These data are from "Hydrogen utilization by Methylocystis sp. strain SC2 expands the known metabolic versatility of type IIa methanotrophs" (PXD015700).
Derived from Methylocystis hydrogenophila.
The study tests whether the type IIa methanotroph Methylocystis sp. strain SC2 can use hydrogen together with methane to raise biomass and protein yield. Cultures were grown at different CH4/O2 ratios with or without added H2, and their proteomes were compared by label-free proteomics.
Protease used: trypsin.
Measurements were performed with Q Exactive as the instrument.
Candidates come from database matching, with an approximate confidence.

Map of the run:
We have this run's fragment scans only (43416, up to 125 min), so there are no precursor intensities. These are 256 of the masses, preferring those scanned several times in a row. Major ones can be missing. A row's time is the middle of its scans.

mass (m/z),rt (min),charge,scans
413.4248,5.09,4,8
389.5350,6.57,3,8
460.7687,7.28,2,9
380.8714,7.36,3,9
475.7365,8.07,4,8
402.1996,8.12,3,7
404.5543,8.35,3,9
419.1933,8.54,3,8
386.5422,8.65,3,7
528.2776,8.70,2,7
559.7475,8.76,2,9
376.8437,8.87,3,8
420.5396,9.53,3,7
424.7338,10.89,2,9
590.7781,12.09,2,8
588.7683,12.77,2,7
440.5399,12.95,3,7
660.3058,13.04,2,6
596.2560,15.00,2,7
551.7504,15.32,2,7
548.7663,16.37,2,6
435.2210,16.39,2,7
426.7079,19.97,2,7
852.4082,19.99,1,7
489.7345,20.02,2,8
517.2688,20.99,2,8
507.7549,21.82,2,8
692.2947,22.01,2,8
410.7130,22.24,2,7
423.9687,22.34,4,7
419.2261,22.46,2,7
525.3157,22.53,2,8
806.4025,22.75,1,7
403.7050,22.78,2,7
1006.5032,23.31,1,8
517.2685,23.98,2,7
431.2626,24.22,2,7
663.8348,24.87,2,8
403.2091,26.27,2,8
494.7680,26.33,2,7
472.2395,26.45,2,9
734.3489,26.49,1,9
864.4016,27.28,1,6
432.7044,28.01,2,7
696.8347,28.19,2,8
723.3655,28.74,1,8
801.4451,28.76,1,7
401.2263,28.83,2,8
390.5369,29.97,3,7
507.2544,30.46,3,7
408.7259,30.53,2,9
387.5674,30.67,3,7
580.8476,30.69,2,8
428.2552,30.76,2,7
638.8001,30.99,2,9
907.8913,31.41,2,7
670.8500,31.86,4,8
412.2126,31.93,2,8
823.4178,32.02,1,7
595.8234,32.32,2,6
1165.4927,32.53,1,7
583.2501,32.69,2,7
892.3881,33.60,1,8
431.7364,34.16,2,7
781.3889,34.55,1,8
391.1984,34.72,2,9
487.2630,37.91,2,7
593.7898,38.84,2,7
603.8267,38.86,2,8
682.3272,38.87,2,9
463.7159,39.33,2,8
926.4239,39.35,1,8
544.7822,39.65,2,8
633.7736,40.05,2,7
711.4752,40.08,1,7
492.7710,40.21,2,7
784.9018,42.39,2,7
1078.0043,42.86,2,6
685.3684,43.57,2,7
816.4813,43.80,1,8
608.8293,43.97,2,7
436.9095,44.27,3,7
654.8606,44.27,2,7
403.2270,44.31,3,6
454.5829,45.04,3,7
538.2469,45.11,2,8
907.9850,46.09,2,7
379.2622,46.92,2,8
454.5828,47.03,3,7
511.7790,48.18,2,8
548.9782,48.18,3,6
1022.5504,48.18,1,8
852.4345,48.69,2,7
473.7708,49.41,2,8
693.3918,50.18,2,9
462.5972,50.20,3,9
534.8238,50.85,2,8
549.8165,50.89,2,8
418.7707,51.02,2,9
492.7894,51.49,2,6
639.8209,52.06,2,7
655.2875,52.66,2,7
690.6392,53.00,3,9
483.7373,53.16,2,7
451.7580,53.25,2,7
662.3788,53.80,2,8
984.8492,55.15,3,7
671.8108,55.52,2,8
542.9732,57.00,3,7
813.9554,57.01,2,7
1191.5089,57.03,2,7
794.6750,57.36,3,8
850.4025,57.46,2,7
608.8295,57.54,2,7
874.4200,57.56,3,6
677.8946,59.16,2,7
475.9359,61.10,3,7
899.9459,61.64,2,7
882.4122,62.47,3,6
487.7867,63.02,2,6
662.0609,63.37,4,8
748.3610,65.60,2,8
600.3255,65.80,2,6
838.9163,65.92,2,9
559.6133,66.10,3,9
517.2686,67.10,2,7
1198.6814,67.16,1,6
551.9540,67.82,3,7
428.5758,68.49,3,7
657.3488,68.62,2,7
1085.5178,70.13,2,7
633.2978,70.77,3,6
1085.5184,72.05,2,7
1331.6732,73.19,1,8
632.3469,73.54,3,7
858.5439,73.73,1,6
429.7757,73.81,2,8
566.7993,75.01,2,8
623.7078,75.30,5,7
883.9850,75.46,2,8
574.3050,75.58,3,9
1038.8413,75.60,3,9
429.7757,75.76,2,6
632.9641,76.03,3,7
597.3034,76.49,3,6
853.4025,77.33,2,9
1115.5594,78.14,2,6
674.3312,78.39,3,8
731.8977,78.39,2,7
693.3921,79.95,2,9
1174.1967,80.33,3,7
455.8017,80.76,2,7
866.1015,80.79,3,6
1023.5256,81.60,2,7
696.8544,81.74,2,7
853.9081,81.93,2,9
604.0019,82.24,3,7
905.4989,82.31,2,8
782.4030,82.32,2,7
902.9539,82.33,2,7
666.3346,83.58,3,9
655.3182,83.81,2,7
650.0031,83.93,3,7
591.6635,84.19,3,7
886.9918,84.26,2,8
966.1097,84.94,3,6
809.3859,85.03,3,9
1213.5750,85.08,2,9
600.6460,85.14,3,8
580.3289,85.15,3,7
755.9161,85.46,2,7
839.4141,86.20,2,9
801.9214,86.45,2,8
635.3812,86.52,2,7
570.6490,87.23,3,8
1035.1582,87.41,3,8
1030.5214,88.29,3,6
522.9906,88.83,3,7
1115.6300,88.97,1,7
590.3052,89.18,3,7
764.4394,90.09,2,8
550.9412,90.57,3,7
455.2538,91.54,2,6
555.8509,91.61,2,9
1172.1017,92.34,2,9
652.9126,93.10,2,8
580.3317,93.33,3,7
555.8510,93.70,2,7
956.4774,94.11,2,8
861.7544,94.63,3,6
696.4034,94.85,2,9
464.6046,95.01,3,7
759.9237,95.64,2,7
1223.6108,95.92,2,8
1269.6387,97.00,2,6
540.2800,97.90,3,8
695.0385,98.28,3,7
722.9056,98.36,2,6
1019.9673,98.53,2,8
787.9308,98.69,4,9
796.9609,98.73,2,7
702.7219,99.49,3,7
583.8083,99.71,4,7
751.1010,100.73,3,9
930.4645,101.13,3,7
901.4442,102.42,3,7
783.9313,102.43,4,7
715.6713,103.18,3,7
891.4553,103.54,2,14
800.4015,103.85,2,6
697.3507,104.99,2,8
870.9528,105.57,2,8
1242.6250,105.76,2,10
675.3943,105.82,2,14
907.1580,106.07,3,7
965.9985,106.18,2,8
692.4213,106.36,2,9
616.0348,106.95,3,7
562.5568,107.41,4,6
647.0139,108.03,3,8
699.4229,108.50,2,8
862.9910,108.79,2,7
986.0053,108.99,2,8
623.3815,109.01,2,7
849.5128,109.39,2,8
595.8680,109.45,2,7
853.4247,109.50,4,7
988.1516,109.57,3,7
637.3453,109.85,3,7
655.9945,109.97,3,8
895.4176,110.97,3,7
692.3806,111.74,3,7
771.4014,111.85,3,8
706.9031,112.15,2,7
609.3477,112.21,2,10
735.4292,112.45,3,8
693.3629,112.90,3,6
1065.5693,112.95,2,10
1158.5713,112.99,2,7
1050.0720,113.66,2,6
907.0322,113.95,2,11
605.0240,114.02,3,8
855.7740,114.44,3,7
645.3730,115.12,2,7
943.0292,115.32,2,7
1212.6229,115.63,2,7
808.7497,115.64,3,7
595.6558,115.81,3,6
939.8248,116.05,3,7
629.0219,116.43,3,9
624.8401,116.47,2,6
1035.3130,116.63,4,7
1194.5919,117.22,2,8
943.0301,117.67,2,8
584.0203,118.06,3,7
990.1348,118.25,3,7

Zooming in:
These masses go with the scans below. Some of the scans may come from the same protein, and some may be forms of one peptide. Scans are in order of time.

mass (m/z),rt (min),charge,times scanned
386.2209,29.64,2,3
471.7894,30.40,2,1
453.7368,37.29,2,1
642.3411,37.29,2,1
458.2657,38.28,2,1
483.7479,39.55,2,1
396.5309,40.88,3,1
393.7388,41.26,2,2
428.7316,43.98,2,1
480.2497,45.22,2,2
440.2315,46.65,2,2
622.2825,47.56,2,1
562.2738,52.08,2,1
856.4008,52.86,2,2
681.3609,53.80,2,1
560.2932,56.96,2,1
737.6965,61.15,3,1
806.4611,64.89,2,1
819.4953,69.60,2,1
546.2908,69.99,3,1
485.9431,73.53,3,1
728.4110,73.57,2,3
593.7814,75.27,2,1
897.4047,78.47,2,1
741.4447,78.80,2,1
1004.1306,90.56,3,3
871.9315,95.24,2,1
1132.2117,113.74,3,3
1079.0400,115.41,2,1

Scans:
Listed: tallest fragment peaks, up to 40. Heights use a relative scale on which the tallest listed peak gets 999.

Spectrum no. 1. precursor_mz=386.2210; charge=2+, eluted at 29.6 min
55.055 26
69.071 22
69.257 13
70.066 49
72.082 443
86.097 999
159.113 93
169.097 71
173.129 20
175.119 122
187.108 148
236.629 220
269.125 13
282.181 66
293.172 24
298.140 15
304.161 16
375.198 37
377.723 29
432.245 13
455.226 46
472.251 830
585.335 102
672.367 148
Peptide matches:
* VSIPAER (very high)
Protein: Small ribosomal subunit protein uS13 (rpsM, A0A3G8M672, Methylocystis rosea)
Peak assignments:
86.097,imm L/I
472.251,y4+
72.082,imm V
236.629,y4++
187.108,b2+
672.367,y6+
175.119,y1+
585.335,y5+
159.113,a2+
169.097,b2-H2O+
282.181,b3-H2O+
70.066,imm P
455.226,y4-NH3+
375.198,y3+
293.172,y5++
304.161,y2+
298.140,internal-PAE

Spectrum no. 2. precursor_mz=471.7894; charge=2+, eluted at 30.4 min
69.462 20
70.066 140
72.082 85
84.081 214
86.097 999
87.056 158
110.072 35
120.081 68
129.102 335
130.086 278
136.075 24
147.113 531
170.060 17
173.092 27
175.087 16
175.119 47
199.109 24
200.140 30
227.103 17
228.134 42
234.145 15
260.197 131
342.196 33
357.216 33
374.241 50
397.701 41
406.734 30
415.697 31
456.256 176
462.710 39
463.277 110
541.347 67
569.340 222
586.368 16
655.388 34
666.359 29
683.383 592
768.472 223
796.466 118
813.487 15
Peptide matches:
* REVAINIK (very high)
Protein: Small ribosomal subunit protein uS13 (rpsM, A0A3G8M672, Methylocystis rosea)
Peak assignments:
86.097,imm L/I
683.383,b6+
147.113,y1+
129.102,y1-H2O+
130.086,y1-NH3+
768.472,a7+
569.340,b5+
84.081,imm K-NH3
456.256,b4+
87.056,imm N
260.197,y2+
796.466,b7+
463.277,prec-NH3++
72.082,imm V
541.347,a5+
374.241,y3+
228.134,internal-IN
655.388,a6+
342.196,b6++
357.216,y3-NH3+
200.140,internal-IN-CO
666.359,b6-NH3+

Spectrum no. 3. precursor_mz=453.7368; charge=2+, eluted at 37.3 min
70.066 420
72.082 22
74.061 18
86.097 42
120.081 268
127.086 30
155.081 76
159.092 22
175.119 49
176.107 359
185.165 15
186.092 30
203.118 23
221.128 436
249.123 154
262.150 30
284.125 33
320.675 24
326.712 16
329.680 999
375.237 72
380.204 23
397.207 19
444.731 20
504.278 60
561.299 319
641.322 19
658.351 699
Peptide matches:
* FTPGELSR (very high)
Protein: Branched-chain-amino-acid aminotransferase (ilvE, A0A3G8M6S6, Methylocystis rosea)
Peak assignments:
329.680,y6++
658.351,y6+
221.128,a2+
70.066,imm P
561.299,y5+
120.081,imm F
249.123,b2+
155.081,internal-PG
375.237,y3+
504.278,y4+
175.119,y1+
86.097,imm L/I
284.125,internal-PGE
262.150,y2+
127.086,internal-PG-CO
320.675,y6-H2O++
380.204,y7++
444.731,prec-H2O++
641.322,y6-NH3+
397.207,internal-PGEL
74.061,imm T

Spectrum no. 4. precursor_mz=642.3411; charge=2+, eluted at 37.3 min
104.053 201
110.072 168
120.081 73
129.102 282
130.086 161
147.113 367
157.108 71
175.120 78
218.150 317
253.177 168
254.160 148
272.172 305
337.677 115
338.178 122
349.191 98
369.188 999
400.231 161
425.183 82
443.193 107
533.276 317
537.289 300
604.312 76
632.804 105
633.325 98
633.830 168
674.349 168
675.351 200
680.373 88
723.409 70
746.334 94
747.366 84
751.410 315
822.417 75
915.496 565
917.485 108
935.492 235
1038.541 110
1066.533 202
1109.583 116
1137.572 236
Peptide matches:
* RPDPLTAPSMAK (very high)
Protein: Branched-chain-amino-acid aminotransferase (ilvE, A0A3G8M6S6, Methylocystis rosea)
Peak assignments:
369.188,b3+
915.496,y9+
147.113,y1+
533.276,y5+
218.150,y2+
751.410,b7+
129.102,y1-H2O+
1137.572,b11+
935.492,b9+
1066.533,b10+
104.053,imm M
633.830,prec-NH3++
130.086,y1-NH3+
254.160,b2+
1109.583,a11+
1038.541,a10+
917.485,b9-H2O+
349.191,y3+
680.373,b6+
604.312,y6+

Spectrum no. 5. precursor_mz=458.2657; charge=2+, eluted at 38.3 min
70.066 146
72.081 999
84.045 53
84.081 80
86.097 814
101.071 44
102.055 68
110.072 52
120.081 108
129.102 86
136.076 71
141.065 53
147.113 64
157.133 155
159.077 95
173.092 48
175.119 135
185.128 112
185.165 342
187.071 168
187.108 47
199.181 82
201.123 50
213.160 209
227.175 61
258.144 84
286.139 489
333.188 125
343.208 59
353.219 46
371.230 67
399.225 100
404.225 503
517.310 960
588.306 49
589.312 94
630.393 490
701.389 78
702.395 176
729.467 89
Peptide matches:
* ADVIIATGR (very high)
Protein: NADP-dependent malic enzyme (F7D13_09640, A0ABX6END0, Methylocystis rosea)
Peak assignments:
72.081,imm V
517.310,y5+
86.097,imm L/I
404.225,y4+
630.393,y6+
286.139,b3+
185.165,internal-VI-CO
213.160,internal-VI
187.071,b2+
157.133,internal-IA-CO
175.119,y1+
333.188,y3+
185.128,internal-IA
399.225,b4+
159.077,a2+
729.467,y7+
258.144,a3+
199.181,internal-II-CO
371.230,a4+
227.175,internal-II
173.092,internal-AT

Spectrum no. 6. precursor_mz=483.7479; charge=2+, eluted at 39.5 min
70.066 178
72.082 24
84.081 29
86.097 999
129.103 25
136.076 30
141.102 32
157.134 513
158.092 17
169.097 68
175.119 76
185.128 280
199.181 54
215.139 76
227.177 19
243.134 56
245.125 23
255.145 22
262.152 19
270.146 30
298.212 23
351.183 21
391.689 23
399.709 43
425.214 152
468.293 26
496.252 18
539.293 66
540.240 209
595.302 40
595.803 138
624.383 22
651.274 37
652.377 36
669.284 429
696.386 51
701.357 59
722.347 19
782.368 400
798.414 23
Peptide matches:
* ALIEDYSR (very high)
Protein: Branched-chain-amino-acid aminotransferase (ilvE, A0A3G8M6S6, Methylocystis rosea)
Peak assignments:
86.097,imm L/I
157.134,a2+
669.284,y5+
782.368,y6+
185.128,b2+
540.240,y4+
425.214,y3+
215.139,internal-IE-CO
175.119,y1+
243.134,internal-IE
199.181,internal-LI-CO
651.274,y5-H2O+
136.076,imm Y
298.212,b3+
391.689,y6++
245.125,y2-NH3+
227.177,internal-LI
262.152,y2+
158.092,y1-NH3+

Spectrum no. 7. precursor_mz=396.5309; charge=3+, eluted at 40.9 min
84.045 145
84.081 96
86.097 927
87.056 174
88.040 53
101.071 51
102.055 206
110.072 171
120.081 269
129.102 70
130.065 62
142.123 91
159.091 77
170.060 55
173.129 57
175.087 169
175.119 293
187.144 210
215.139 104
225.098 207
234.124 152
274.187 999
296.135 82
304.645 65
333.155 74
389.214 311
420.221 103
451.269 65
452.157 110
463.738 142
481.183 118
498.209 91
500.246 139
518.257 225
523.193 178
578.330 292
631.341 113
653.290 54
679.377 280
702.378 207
Peptide matches:
* NFSHALEDVR (very high)
Protein: NADP-dependent malic enzyme (F7D13_09640, A0ABX6END0, Methylocystis rosea)
Peak assignments:
274.187,y2+
86.097,imm L/I
389.214,y3+
175.119,y1+
120.081,imm F
518.257,y4+
702.378,y6+
225.098,internal-SH
102.055,imm E
87.056,a1+
110.072,imm H
234.124,a2+
84.045,imm E-H2O
463.738,y8++
500.246,y4-H2O+
631.341,y5+
420.221,y7++
296.135,internal-SHA
88.040,imm D

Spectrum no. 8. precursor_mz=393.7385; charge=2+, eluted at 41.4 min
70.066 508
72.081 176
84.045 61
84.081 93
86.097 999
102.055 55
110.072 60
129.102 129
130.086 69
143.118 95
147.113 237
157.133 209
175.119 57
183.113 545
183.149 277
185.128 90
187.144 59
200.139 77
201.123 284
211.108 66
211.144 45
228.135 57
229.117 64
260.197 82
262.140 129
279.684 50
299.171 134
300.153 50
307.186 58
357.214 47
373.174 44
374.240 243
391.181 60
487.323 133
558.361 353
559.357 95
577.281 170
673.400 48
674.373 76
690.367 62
Relative to scan 2, this peptide measures about 156.10 Da lighter. The peaks in common include that scan's y1+, y2+ and y3+. Shifted by that mass: scan 2's b4+ to 300.153 (b3+ here).
Peptide matches:
* EVAINIK (high)
Protein: Small ribosomal subunit protein uS13 (rpsM, A0A3G8M672, Methylocystis rosea)
Peak assignments:
86.097,imm L/I
558.361,y5+
201.123,a2+
374.240,y3+
147.113,y1+
157.133,internal-AI-CO
72.081,imm V
299.171,internal-AIN
487.323,y4+
129.102,y1-H2O+
84.081,imm K-NH3
185.128,internal-AI
260.197,y2+
200.139,internal-IN-CO
130.086,y1-NH3+
211.108,b2-H2O+
229.117,b2+
84.045,imm E-H2O
228.135,internal-IN
102.055,a1+
300.153,b3+
279.684,y5++
357.214,y3-NH3+

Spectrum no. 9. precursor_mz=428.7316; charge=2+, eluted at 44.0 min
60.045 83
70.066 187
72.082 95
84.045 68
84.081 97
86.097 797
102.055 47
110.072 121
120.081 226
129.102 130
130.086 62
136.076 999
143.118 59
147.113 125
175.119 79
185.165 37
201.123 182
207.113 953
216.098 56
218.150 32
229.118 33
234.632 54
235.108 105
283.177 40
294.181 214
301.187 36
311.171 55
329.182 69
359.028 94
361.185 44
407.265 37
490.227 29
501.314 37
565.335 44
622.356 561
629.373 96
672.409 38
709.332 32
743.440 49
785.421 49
Peptide matches:
* AYGGTIFK (very high)
Protein: Branched-chain-amino-acid aminotransferase (ilvE, A0A3G8M6S6, Methylocystis rosea)
Peak assignments:
136.076,imm Y
207.113,a2+
86.097,imm L/I
622.356,y6+
120.081,imm F
294.181,y2+
129.102,y1-H2O+
147.113,y1+
235.108,b2+
84.081,imm K-NH3
329.182,internal-GGTI
130.086,y1-NH3+
216.098,internal-GGT
785.421,y7+
565.335,y5+
407.265,y3+

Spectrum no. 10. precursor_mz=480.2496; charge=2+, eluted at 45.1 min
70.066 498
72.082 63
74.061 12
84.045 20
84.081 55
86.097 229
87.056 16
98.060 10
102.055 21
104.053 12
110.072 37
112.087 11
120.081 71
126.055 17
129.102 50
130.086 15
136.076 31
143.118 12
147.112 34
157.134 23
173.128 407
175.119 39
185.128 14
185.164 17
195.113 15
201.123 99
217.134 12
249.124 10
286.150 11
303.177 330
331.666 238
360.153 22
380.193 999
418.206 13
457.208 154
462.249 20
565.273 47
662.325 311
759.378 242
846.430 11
Peptide matches:
* SLPPFDQR (moderate)
* SIPPFDQR (very low)
The I/L forms fit the peaks equally well.
Protein: Branched-chain-amino-acid aminotransferase (ilvE, A0A3G8M6S6, Methylocystis rosea)
Peak assignments (top candidate):
380.193,y6++
70.066,imm P
173.128,a2+
303.177,y2+
662.325,y5+
759.378,y6+
331.666,y5++
86.097,imm L/I
457.208,internal-PPFD
201.123,b2+
120.081,imm F
565.273,y4+
175.119,y1+
360.153,internal-PFD
84.045,imm Q-NH3
195.113,internal-PP
418.206,y3+
286.150,y2-NH3+
112.087,imm R-NH3

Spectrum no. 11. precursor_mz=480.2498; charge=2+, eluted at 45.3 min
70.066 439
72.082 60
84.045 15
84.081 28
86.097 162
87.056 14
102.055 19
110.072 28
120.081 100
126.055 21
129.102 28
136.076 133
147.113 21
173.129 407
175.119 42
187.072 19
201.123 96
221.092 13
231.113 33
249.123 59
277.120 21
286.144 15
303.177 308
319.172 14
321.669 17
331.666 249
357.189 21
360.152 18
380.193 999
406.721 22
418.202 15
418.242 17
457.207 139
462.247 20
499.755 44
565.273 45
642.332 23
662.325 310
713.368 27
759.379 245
Peptide matches:
* SLPPFDQR (moderate)
* SIPPFDQR (very low)
The I/L forms fit the peaks equally well.
Protein: Branched-chain-amino-acid aminotransferase (ilvE, A0A3G8M6S6, Methylocystis rosea)
Peak assignments (top candidate):
380.193,y6++
70.066,imm P
173.129,a2+
662.325,y5+
303.177,y2+
331.666,y5++
759.379,y6+
86.097,imm L/I
457.207,internal-PPFD
120.081,imm F
201.123,b2+
565.273,y4+
175.119,y1+
360.152,internal-PFD
418.202,y3+
84.045,imm Q-NH3

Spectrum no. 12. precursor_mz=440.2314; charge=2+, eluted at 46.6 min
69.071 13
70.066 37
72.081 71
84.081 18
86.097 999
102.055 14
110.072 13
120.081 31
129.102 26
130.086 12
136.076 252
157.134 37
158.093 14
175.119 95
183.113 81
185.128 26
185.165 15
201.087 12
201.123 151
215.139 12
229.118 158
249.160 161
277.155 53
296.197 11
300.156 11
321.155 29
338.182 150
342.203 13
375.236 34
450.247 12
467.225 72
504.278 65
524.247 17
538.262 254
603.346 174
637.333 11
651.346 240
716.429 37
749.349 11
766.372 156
Peptide matches:
* LDIAEYR (very high)
Protein: Branched-chain-amino-acid aminotransferase (ilvE, A0A3G8M6S6, Methylocystis rosea)
Peak assignments:
86.097,imm L/I
538.262,y4+
136.076,imm Y
651.346,y5+
229.118,b2+
766.372,y6+
201.123,a2+
338.182,y2+
175.119,y1+
467.225,y3+
157.134,internal-IA-CO
321.155,y2-NH3+
185.128,internal-IA
102.055,imm E
158.093,y1-NH3+
342.203,b3+
201.087,internal-AE
300.156,internal-DIA
749.349,y6-NH3+
Likely interfering peptide: YLVESIR, charge 2, m/z 440.25; its peaks: b2+ 277.155, y3+ 375.236, y4+ 504.278, y5+ 603.346, y6+ 716.429

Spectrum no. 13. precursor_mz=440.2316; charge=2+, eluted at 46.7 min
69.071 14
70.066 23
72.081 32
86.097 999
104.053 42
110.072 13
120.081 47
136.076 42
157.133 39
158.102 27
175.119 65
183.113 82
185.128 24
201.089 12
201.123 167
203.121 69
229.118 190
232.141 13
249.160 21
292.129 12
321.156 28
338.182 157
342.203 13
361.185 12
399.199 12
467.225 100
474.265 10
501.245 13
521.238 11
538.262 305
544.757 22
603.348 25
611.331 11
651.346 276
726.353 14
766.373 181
The same precursor as scan 12 and at about the same time. Recurring here: that scan's b2+, b3+, y1+, y2+, y3+, y4+, y5+ and y6+.
Peptide matches:
* LDIAEYR (very high)
Protein: Branched-chain-amino-acid aminotransferase (ilvE, A0A3G8M6S6, Methylocystis rosea)
Peak assignments:
86.097,imm L/I
538.262,y4+
651.346,y5+
229.118,b2+
766.373,y6+
201.123,a2+
338.182,y2+
467.225,y3+
175.119,y1+
136.076,imm Y
157.133,internal-IA-CO
321.156,y2-NH3+
185.128,internal-IA
342.203,b3+
201.089,internal-AE
521.238,y4-NH3+

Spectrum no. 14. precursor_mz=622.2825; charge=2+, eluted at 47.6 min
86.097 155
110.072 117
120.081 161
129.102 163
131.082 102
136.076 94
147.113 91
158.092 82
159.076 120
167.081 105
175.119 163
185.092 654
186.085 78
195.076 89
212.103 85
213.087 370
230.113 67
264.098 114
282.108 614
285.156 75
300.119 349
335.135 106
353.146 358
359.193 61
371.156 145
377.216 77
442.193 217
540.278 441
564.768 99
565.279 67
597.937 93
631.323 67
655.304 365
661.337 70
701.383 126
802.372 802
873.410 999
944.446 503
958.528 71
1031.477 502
Peptide matches:
* DPSAAFDYTTR (very high)
Protein: NADP-dependent malic enzyme (F7D13_09640, A0ABX6END0, Methylocystis rosea)
Peak assignments:
873.410,y7+
802.372,y6+
185.092,a2+
282.108,b3-H2O+
944.446,y8+
1031.477,y9+
540.278,y4+
213.087,b2+
655.304,y5+
353.146,b4-H2O+
300.119,b3+
442.193,b5+
175.119,y1+
120.081,imm F
371.156,b4+
159.076,internal-SA
131.082,internal-SA-CO
564.768,y10++
136.076,imm Y
195.076,b2-H2O+
212.103,internal-SAA-H2O
158.092,y1-NH3+
377.216,y3+
230.113,internal-SAA

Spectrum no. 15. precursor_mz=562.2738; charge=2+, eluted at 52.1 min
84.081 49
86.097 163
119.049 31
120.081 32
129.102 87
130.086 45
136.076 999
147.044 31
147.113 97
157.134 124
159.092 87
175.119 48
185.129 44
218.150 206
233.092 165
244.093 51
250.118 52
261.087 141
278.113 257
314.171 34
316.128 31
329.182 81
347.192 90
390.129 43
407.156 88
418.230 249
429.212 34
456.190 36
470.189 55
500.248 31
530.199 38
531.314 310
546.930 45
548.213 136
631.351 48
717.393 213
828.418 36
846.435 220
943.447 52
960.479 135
Peptide matches:
* YNEWLAQ[Deamidated]AK (very high)
Protein: Cytochrome c oxidase subunit 2 (coxB, A0ABX6EH44, Methylocystis rosea)
Peak assignments:
136.076,imm Y
531.314,y5+
278.113,b2+
418.230,y4+
846.435,y7+
717.393,y6+
218.150,y2+
86.097,imm L/I
261.087,b2-NH3+
960.479,y8+
157.134,internal-LA-CO
147.113,y1+
347.192,y3+
407.156,b3+
159.092,imm W
129.102,y1-H2O+
329.182,y3-H2O+
250.118,a2+
943.447,y8-NH3+
244.093,internal-NE
84.081,imm K-NH3
130.086,y1-NH3+
185.129,internal-LA
390.129,b3-NH3+
828.418,y7-H2O+
314.171,internal-LAQ[Deamidated]
429.212,internal-EWL
500.248,internal-EWLA
316.128,internal-EW

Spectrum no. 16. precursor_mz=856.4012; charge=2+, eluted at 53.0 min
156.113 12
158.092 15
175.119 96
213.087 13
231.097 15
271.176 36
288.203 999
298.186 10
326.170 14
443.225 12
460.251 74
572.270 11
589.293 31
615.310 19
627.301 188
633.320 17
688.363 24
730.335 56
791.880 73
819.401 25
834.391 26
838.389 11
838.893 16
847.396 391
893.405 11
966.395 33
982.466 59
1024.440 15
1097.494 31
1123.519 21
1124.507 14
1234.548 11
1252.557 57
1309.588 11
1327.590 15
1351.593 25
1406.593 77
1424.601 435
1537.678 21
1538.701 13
Peptide matches:
* ETIDRDYMVEGDLR (very high)
Protein: Small ribosomal subunit protein uS13 (rpsM, A0A3G8M672, Methylocystis rosea)
Peak assignments:
288.203,y2+
1424.601,b12+
847.396,prec-H2O++
627.301,y10++
175.119,y1+
1406.593,b12-H2O+
460.251,y4+
791.880,y13++
982.466,y8+
1252.557,b10+
730.335,b6+
271.176,y2-NH3+
1097.494,y9+
589.293,y5+
819.401,y7+
1351.593,y11-NH3+
688.363,y6+
1537.678,b13+
1123.519,b9+
615.310,b5+
1024.440,b8+
158.092,y1-NH3+
231.097,b2+
326.170,b3-H2O+
213.087,b2-H2O+
443.225,y4-NH3+
893.405,b7+
572.270,y5-NH3+
1234.548,b10-H2O+

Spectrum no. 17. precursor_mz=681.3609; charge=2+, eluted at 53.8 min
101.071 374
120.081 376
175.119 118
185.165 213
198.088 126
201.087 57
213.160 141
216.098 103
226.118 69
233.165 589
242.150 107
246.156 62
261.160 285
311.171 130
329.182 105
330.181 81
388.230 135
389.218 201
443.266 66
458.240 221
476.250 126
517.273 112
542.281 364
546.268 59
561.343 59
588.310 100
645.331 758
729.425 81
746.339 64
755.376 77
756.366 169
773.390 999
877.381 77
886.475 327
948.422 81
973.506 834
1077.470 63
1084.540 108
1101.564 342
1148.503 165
Peptide matches: unknown

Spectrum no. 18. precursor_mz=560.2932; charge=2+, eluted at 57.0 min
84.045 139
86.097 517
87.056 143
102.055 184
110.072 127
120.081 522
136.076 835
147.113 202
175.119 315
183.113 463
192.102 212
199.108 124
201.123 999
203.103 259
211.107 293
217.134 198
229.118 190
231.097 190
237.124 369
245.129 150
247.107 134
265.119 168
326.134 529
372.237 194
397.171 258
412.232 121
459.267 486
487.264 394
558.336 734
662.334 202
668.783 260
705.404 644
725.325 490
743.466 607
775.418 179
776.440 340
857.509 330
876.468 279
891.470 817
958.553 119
Peptide matches:
* EVDAFVNAVR (very high)
Protein: NADP-dependent malic enzyme (F7D13_09640, A0ABX6END0, Methylocystis rosea)
Peak assignments:
201.123,a2+
891.470,y8+
558.336,y5+
705.404,y6+
326.134,b3-H2O+
120.081,imm F
459.267,y4+
487.264,y9-NH3++
776.440,y7+
175.119,y1+
211.107,b2-H2O+
397.171,b4-H2O+
229.118,b2+
102.055,a1+
87.056,imm N
84.045,imm E-H2O

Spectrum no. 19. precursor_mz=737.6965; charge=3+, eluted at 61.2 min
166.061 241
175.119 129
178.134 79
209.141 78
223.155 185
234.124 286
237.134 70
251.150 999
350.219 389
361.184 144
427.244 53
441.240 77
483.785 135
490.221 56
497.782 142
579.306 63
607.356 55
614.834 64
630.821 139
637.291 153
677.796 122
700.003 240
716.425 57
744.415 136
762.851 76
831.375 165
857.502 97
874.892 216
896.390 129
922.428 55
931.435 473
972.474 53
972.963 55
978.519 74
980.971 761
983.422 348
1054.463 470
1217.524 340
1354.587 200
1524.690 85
Peptide matches:
* LHVLSHGLHYASC[Carbamidomethyl]VFEGER (very high)
Protein: Branched-chain-amino-acid aminotransferase (ilvE, A0A3G8M6S6, Methylocystis rosea)
Peak assignments:
251.150,b2+
980.971,y17++
931.435,y16++
1054.463,y9+
350.219,b3+
983.422,y8+
1217.524,y10+
700.003,y18+++
874.892,y15++
1354.587,y11+
223.155,a2+
831.375,y14++
637.291,y5+
361.184,y3+
497.782,b9++
744.415,b7+
175.119,y1+
896.390,y7+
677.796,y11++
857.502,b8+
1524.690,y13+
209.141,internal-HV-CO
762.851,y13++
237.134,internal-HV
614.834,b11++
490.221,y4+
922.428,y16-H2O++

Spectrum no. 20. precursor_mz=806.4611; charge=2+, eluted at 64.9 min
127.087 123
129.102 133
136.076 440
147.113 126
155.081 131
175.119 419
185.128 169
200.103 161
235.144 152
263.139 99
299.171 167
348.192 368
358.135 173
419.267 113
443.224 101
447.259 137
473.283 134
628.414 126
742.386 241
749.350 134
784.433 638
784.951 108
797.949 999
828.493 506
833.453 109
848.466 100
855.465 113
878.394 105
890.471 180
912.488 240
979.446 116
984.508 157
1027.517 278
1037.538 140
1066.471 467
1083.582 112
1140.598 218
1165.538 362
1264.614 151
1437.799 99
Peptide matches:
* RVAQLTDAEVLQIR (high)
Protein: Small ribosomal subunit protein uS13 (rpsM, A0A3G8M672, Methylocystis rosea)
Peak assignments:
797.949,prec-NH3++
784.433,b7+
828.493,y7+
175.119,y1+
984.508,b9+
628.414,y5+
855.465,b8+
1083.582,b10+
1437.799,b13+
Likely interfering peptide: QAVQM[Oxidation]FGPAQYGVAK, charge 2, m/z 805.90; its peaks: y1+ 147.113, b2+ 200.103, b3+ 299.171, y8+ 833.453, y9+ 890.471, y10+ 1037.538

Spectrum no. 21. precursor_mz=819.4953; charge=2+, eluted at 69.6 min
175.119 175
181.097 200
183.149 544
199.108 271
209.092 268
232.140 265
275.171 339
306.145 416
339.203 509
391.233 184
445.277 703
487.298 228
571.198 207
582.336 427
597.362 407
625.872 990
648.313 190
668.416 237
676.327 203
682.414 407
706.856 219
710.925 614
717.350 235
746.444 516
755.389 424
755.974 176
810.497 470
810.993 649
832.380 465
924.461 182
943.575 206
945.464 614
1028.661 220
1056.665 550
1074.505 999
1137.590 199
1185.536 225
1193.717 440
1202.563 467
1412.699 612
Peptide matches:
* RVVIALQYIHGIGAK (very high)
Protein: Small ribosomal subunit protein uS13 (rpsM, A0A3G8M672, Methylocystis rosea)
Peak assignments:
625.872,b11++
445.277,y5+
810.993,prec-H2O++ iso1
710.925,b13++
1056.665,b9+
746.444,b14++
810.497,prec-H2O++
1193.717,b10+
582.336,y6+
682.414,b12++
597.362,b10++
275.171,y3+
1028.661,a9+
943.575,b8+

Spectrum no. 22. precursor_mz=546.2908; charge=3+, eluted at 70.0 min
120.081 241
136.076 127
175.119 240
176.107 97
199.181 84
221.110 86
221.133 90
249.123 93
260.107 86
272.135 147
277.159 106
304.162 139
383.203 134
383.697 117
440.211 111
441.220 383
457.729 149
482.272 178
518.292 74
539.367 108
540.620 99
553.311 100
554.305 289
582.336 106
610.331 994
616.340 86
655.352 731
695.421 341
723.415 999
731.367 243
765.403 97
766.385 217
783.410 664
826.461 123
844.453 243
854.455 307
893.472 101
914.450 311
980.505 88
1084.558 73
Peptide matches:
* RDPIAGLMQTIHER (very high)
Protein: NADP-dependent malic enzyme (F7D13_09640, A0ABX6END0, Methylocystis rosea)
Peak assignments:
723.415,b7+
610.331,b6+
655.352,y5+
783.410,y6+
441.220,y3+
695.421,a7+
914.450,y7+
854.455,b8+
554.305,y4+
175.119,y1+
766.385,y6-NH3+
482.272,b4+
457.729,y7++
272.135,b2+
304.162,y2+
383.203,y6-H2O++
826.461,a8+
383.697,y6-NH3++
277.159,b5++
582.336,a6+
553.311,b5+
540.620,prec-NH3+++
765.403,y6-H2O+
260.107,internal-MQ
1084.558,y9+

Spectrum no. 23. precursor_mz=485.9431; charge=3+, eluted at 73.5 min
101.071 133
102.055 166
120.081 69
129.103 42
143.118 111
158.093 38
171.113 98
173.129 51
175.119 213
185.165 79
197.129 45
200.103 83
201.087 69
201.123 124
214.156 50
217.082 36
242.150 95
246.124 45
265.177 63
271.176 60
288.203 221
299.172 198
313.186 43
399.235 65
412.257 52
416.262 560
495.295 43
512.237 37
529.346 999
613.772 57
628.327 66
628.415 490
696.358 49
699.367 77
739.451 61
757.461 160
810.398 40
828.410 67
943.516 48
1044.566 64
Compared with scan 20, the neutral mass is about 156.10 Da lighter. The peaks in common include that scan's y1+ and y5+. Shifted by that mass: scan 20's b7+ to 628.327 (b6+ here), b8+ to 699.367 (b7+ here), b9+ to 828.410 (b8+ here).
Peptide matches:
* VAQLTDAEVLQIR (very high)
Protein: Small ribosomal subunit protein uS13 (rpsM, A0A3G8M672, Methylocystis rosea)
Peak assignments:
529.346,y4+
416.262,y3+
628.415,y5+
288.203,y2+
175.119,y1+
299.172,b3+
102.055,imm E
757.461,y6+
101.071,imm Q
143.118,a2+
171.113,b2+
242.150,internal-QL
200.103,internal-AQ
699.367,b7+
201.087,internal-AE
828.410,b8+
628.327,b6+
399.235,y3-NH3+
1044.566,y9+
265.177,y4++
739.451,y6-H2O+
271.176,a3+
412.257,b4+
214.156,internal-QL-CO
943.516,y8+
313.186,internal-AQL
495.295,b5-H2O+
810.398,b8-H2O+
158.093,y1-NH3+
217.082,internal-TD

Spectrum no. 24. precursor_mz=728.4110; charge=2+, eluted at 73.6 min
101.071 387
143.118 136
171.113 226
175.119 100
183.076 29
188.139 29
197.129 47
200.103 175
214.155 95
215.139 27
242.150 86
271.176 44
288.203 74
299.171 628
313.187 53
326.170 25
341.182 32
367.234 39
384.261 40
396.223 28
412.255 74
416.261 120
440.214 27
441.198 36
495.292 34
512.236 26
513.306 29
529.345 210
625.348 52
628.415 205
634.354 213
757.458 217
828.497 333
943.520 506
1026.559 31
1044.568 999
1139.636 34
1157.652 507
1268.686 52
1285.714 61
The same neutral mass as scan 23, at another charge and at about the same time. Shared peaks include that scan's y1+, y2+, y3+, y4+, y5+, y6+, y8+ and y9+.
Peptide matches:
* VAQLTDAEVLQIR (very high)
Protein: Small ribosomal subunit protein uS13 (rpsM, A0A3G8M672, Methylocystis rosea)
Peak assignments:
1044.568,y9+
299.171,b3+
1157.652,y10+
943.520,y8+
101.071,imm Q
828.497,y7+
171.113,b2+
757.458,y6+
634.354,y11-H2O++
529.345,y4+
628.415,y5+
200.103,internal-AQ
143.118,a2+
416.261,y3+
175.119,y1+
214.155,internal-QL-CO
242.150,internal-QL
412.255,b4+
288.203,y2+
1285.714,y11+
313.187,internal-AQL
1268.686,y11-NH3+
197.129,internal-LT-H2O
271.176,a3+
384.261,a4+
1139.636,y10-H2O+
495.292,b5-H2O+
1026.559,y9-H2O+
513.306,b5+
215.139,internal-LT

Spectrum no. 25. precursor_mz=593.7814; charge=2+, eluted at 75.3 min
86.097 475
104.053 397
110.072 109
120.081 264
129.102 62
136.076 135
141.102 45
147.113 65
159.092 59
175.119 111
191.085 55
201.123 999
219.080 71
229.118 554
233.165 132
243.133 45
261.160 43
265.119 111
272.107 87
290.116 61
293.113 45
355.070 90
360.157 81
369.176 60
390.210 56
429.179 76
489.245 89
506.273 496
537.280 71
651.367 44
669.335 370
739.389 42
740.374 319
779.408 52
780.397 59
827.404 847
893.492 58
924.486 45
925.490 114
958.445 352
Peptide matches:
* DLMSAYPFSR (very high)
Protein: NADP-dependent malic enzyme (F7D13_09640, A0ABX6END0, Methylocystis rosea)
Peak assignments:
201.123,a2+
827.404,y7+
229.118,b2+
506.273,y4+
86.097,imm L/I
104.053,imm M
669.335,y5+
958.445,y8+
740.374,y6+
120.081,imm F
136.076,imm Y
175.119,y1+
489.245,y4-NH3+
272.107,internal-MSA-H2O
360.157,b3+
429.179,b4-H2O+
219.080,internal-MS
290.116,internal-MSA
191.085,internal-MS-CO

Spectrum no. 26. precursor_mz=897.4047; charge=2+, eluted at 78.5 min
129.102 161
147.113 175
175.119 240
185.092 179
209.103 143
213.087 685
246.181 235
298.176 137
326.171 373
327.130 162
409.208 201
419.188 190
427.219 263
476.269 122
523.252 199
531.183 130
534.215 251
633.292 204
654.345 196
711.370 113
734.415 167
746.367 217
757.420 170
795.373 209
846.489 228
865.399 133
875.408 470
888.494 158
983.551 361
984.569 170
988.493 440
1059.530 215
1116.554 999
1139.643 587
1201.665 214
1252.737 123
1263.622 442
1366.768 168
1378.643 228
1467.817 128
Peptide matches: unknown

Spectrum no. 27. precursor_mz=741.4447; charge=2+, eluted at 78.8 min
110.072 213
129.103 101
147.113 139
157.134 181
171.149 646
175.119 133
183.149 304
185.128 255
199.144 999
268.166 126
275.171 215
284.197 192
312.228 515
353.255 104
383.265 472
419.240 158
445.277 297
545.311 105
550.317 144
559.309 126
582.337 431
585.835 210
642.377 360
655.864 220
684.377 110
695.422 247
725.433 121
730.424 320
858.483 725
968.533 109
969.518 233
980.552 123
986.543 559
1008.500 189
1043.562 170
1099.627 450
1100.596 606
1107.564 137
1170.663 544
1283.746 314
Against scan 21, the neutral mass is about 156.10 Da lighter. The peaks in common include that scan's y3+, y5+ and y6+.
Peptide matches:
* VVIALQYIHGIGAK (very high)
Protein: Small ribosomal subunit protein uS13 (rpsM, A0A3G8M672, Methylocystis rosea)
Peak assignments:
199.144,b2+
858.483,y8+
171.149,a2+
986.543,y9+
1170.663,y11+
312.228,b3+
383.265,b4+
1099.627,y10+
582.337,y6+
642.377,y12++
1283.746,y12+
445.277,y5+
185.128,internal-IA
695.422,y7+
969.518,y9-NH3+
275.171,y3+
110.072,imm H
585.835,y11++
284.197,internal-VIA
157.134,internal-IA-CO
550.317,y10++
147.113,y1+
129.103,y1-H2O+
Likely interfering peptide: IGPIGGQGAPLTPFR, charge 2, m/z 740.92; its peaks: y1+ 175.119, b3+ 268.166, y3+ 419.240, y6+ 730.424, y10+ 1043.562

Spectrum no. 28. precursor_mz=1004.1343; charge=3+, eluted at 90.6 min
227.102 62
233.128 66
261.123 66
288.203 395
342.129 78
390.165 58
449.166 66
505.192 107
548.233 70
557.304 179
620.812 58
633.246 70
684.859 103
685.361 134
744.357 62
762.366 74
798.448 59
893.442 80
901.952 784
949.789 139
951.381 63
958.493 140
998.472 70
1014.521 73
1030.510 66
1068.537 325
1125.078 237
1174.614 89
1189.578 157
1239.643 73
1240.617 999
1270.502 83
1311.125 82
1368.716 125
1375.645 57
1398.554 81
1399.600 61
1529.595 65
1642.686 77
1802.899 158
Peptide matches:
* YPEDQGGGFGFDQMLKPESELQPGDLR (very high)
Protein: Cytochrome c oxidase subunit 2 (coxB, A0ABX6EH44, Methylocystis rosea)
Peak assignments:
1240.617,y11+
288.203,y2+
557.304,y5+
1189.578,y22++
685.361,y6+
1368.716,y12+
505.192,b4+
684.859,y12++
1270.502,b12+
1311.125,y24++
1398.554,b13+
342.129,internal-PED
1642.686,b15+
1014.521,y9+
633.246,b5+
261.123,b2+
1030.510,y18++
233.128,a2+
1529.595,b14+
951.381,b9+
227.102,internal-PE
798.448,y7+
620.812,y11++
390.165,b3+
1375.645,y25++

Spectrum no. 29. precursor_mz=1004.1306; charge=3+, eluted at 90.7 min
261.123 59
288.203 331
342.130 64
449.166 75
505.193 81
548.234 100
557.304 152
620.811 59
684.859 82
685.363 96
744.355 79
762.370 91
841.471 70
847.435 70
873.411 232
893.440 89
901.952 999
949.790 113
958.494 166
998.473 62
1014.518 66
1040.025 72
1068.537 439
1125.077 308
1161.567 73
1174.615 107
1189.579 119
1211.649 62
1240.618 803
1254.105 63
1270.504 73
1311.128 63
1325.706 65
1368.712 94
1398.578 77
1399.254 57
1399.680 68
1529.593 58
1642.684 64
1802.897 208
The same precursor as scan 28 and at about the same time. Recurring here: scan 28's y6+, y9+, y11+, y11++, y12+, y12++, y22++ and y24++.
Peptide matches:
* YPEDQGGGFGFDQMLKPESELQPGDLR (very high)
Protein: Cytochrome c oxidase subunit 2 (coxB, A0ABX6EH44, Methylocystis rosea)
Peak assignments:
1240.618,y11+
288.203,y2+
557.304,y5+
1189.579,y22++
685.363,y6+
1368.712,y12+
684.859,y12++
505.193,b4+
1270.504,b12+
1014.518,y9+
1642.684,b15+
342.130,internal-PED
1311.128,y24++
261.123,b2+
620.811,y11++
1529.593,b14+

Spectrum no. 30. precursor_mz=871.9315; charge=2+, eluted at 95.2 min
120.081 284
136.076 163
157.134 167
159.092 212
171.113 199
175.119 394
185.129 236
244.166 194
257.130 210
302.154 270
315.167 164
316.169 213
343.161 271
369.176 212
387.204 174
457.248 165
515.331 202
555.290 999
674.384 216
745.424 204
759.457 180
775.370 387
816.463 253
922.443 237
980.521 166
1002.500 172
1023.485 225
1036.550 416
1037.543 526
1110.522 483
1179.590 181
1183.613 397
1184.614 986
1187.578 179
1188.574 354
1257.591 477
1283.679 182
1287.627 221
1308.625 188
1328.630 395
Peptide matches:
* VAMLAFSTFGYPPGER (very high)
Protein: NADP-dependent malic enzyme (F7D13_09640, A0ABX6END0, Methylocystis rosea)
Peak assignments:
555.290,y5+
1110.522,y10+
1257.591,y11+
1328.630,y12+
175.119,y1+
775.370,y7+
1188.574,b11+
120.081,imm F
302.154,b3+
922.443,y8+
185.129,internal-LA
1023.485,y9+
316.169,internal-AML
171.113,b2+
387.204,internal-AMLA
157.134,internal-LA-CO
136.076,imm Y

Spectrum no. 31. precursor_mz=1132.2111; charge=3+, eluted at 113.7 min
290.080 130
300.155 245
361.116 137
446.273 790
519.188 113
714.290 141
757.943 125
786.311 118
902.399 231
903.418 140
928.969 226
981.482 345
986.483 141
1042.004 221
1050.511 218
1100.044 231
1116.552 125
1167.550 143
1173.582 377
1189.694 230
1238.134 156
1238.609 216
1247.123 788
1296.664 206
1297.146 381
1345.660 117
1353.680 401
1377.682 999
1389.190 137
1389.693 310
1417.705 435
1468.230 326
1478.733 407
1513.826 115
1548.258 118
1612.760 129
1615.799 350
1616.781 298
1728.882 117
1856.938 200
Peptide matches:
* VAEC[Carbamidomethyl]TGANVFFVQDGALHTPIADC[Carbamidomethyl]FLDGITR (very high)
Protein: Branched-chain-amino-acid aminotransferase (ilvE, A0A3G8M6S6, Methylocystis rosea)
Peak assignments:
1377.682,y12+
446.273,y4+
1247.123,y22++
1417.705,y26++
1478.733,y13+
1353.680,y24++
1173.582,y21++
1615.799,y14+
981.482,y8+
1468.230,y27++
1389.693,y25++ iso1
300.155,b3+
902.399,b9+
1100.044,y20++
928.969,y17++
1042.004,y19-NH3++
1050.511,y19++
1238.609,y22-NH3++
1296.664,y23++
1856.938,y17+
1167.550,y10+
986.483,y18++
1389.190,y25++
361.116,internal-AEC[Carbamidomethyl]
290.080,internal-EC[Carbamidomethyl]
1612.760,y29++
1548.258,y28++
786.311,b8-NH3+
1728.882,y15+

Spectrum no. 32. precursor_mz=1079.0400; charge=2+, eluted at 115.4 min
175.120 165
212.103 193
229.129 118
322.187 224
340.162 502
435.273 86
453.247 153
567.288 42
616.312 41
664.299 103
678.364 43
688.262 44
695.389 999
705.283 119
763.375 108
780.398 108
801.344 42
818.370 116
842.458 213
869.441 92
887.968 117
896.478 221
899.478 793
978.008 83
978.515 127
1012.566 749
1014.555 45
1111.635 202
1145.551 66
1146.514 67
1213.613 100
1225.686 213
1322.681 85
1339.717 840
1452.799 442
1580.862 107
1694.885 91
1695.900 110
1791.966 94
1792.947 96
Peptide matches:
* SDYPNQINNVLGFPYIFR (very high)
Protein: NADP-dependent malic enzyme (F7D13_09640, A0ABX6END0, Methylocystis rosea)
Peak assignments:
695.389,y5+
1339.717,y11+
899.478,y7+
1012.566,y8+
340.162,internal-PNQ
1452.799,y12+
322.187,y2+
896.478,y15++
1225.686,y10+
842.458,y6+
1111.635,y9+
212.103,internal-PN
175.120,y1+
453.247,internal-PNQI
978.515,y16++ iso1
705.283,b6+
887.968,y15-NH3++
818.370,b7+
1695.900,y14+ iso1
1580.862,y13+
1791.966,y15+
1694.885,y14+
435.273,y3+
1322.681,y11-NH3+
978.008,y16++
688.262,b6-NH3+
678.364,y5-NH3+
801.344,b7-NH3+
567.288,internal-PNQIN

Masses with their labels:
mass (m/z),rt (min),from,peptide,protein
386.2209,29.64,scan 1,VSIPAER,rpsM
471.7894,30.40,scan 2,REVAINIK,rpsM
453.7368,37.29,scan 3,FTPGELSR,ilvE
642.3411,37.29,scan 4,RPDPLTAPSMAK,ilvE
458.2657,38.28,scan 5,ADVIIATGR,NADP-dependent malic enzyme (A0ABX6END0)
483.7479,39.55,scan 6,ALIEDYSR,ilvE
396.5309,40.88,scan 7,NFSHALEDVR,NADP-dependent malic enzyme (A0ABX6END0)
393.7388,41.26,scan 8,EVAINIK,rpsM
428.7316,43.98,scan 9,AYGGTIFK,ilvE
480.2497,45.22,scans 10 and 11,SLPPFDQR (I or L uncertain),ilvE
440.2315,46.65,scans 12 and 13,LDIAEYR,ilvE
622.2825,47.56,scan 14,DPSAAFDYTTR,NADP-dependent malic enzyme (A0ABX6END0)
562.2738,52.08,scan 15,YNEWLAQ[Deamidated]AK,coxB
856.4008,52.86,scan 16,ETIDRDYMVEGDLR,rpsM
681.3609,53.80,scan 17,unlabelled,-
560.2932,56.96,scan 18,EVDAFVNAVR,NADP-dependent malic enzyme (A0ABX6END0)
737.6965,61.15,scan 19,LHVLSHGLHYASC[Carbamidomethyl]VFEGER,ilvE
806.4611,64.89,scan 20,RVAQLTDAEVLQIR,rpsM
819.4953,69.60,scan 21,RVVIALQYIHGIGAK,rpsM
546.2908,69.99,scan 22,RDPIAGLMQTIHER,NADP-dependent malic enzyme (A0ABX6END0)
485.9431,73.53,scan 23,VAQLTDAEVLQIR,rpsM
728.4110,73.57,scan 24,VAQLTDAEVLQIR,rpsM
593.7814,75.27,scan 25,DLMSAYPFSR,NADP-dependent malic enzyme (A0ABX6END0)
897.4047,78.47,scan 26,unlabelled,-
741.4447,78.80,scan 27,VVIALQYIHGIGAK,rpsM
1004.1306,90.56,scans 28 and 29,YPEDQGGGFGFDQMLKPESELQPGDLR,coxB
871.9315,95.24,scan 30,VAMLAFSTFGYPPGER,NADP-dependent malic enzyme (A0ABX6END0)
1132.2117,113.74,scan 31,VAEC[Carbamidomethyl]TGANVFFVQDGALHTPIADC[Carbamidomethyl]FLDGITR,ilvE
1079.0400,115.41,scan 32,SDYPNQINNVLGFPYIFR,NADP-dependent malic enzyme (A0ABX6END0)

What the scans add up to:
- Scans 1, 2, 8, 16, 20, 21, 23, 24 and 27: 8 peptides of Small ribosomal subunit protein uS13 (rpsM, A0A3G8M672, Methylocystis rosea). These scans cover residues 14-28 and 37-79 of its 122 residues.
- Scans 3, 4, 6, 9, 10, 11, 12, 13, 19 and 31: 8 peptides of Branched-chain-amino-acid aminotransferase (ilvE, A0A3G8M6S6, Methylocystis rosea). These scans cover residues 2-9, 27-53, 141-159, 191-221 and 271-286 of its 296 residues.
- Scans 5, 7, 14, 18, 22, 25, 30 and 32: 8 peptides of NADP-dependent malic enzyme (F7D13_09640, A0ABX6END0, Methylocystis rosea). These scans cover residues 63-73, 125-134, 312-338, 433-446, 566-575, 635-650 and 683-692 of its 760 residues.
- Scans 15, 28 and 29: 2 peptides of Cytochrome c oxidase subunit 2 (coxB, A0ABX6EH44, Methylocystis rosea). These scans cover residues 151-177 and 262-270 of its 287 residues.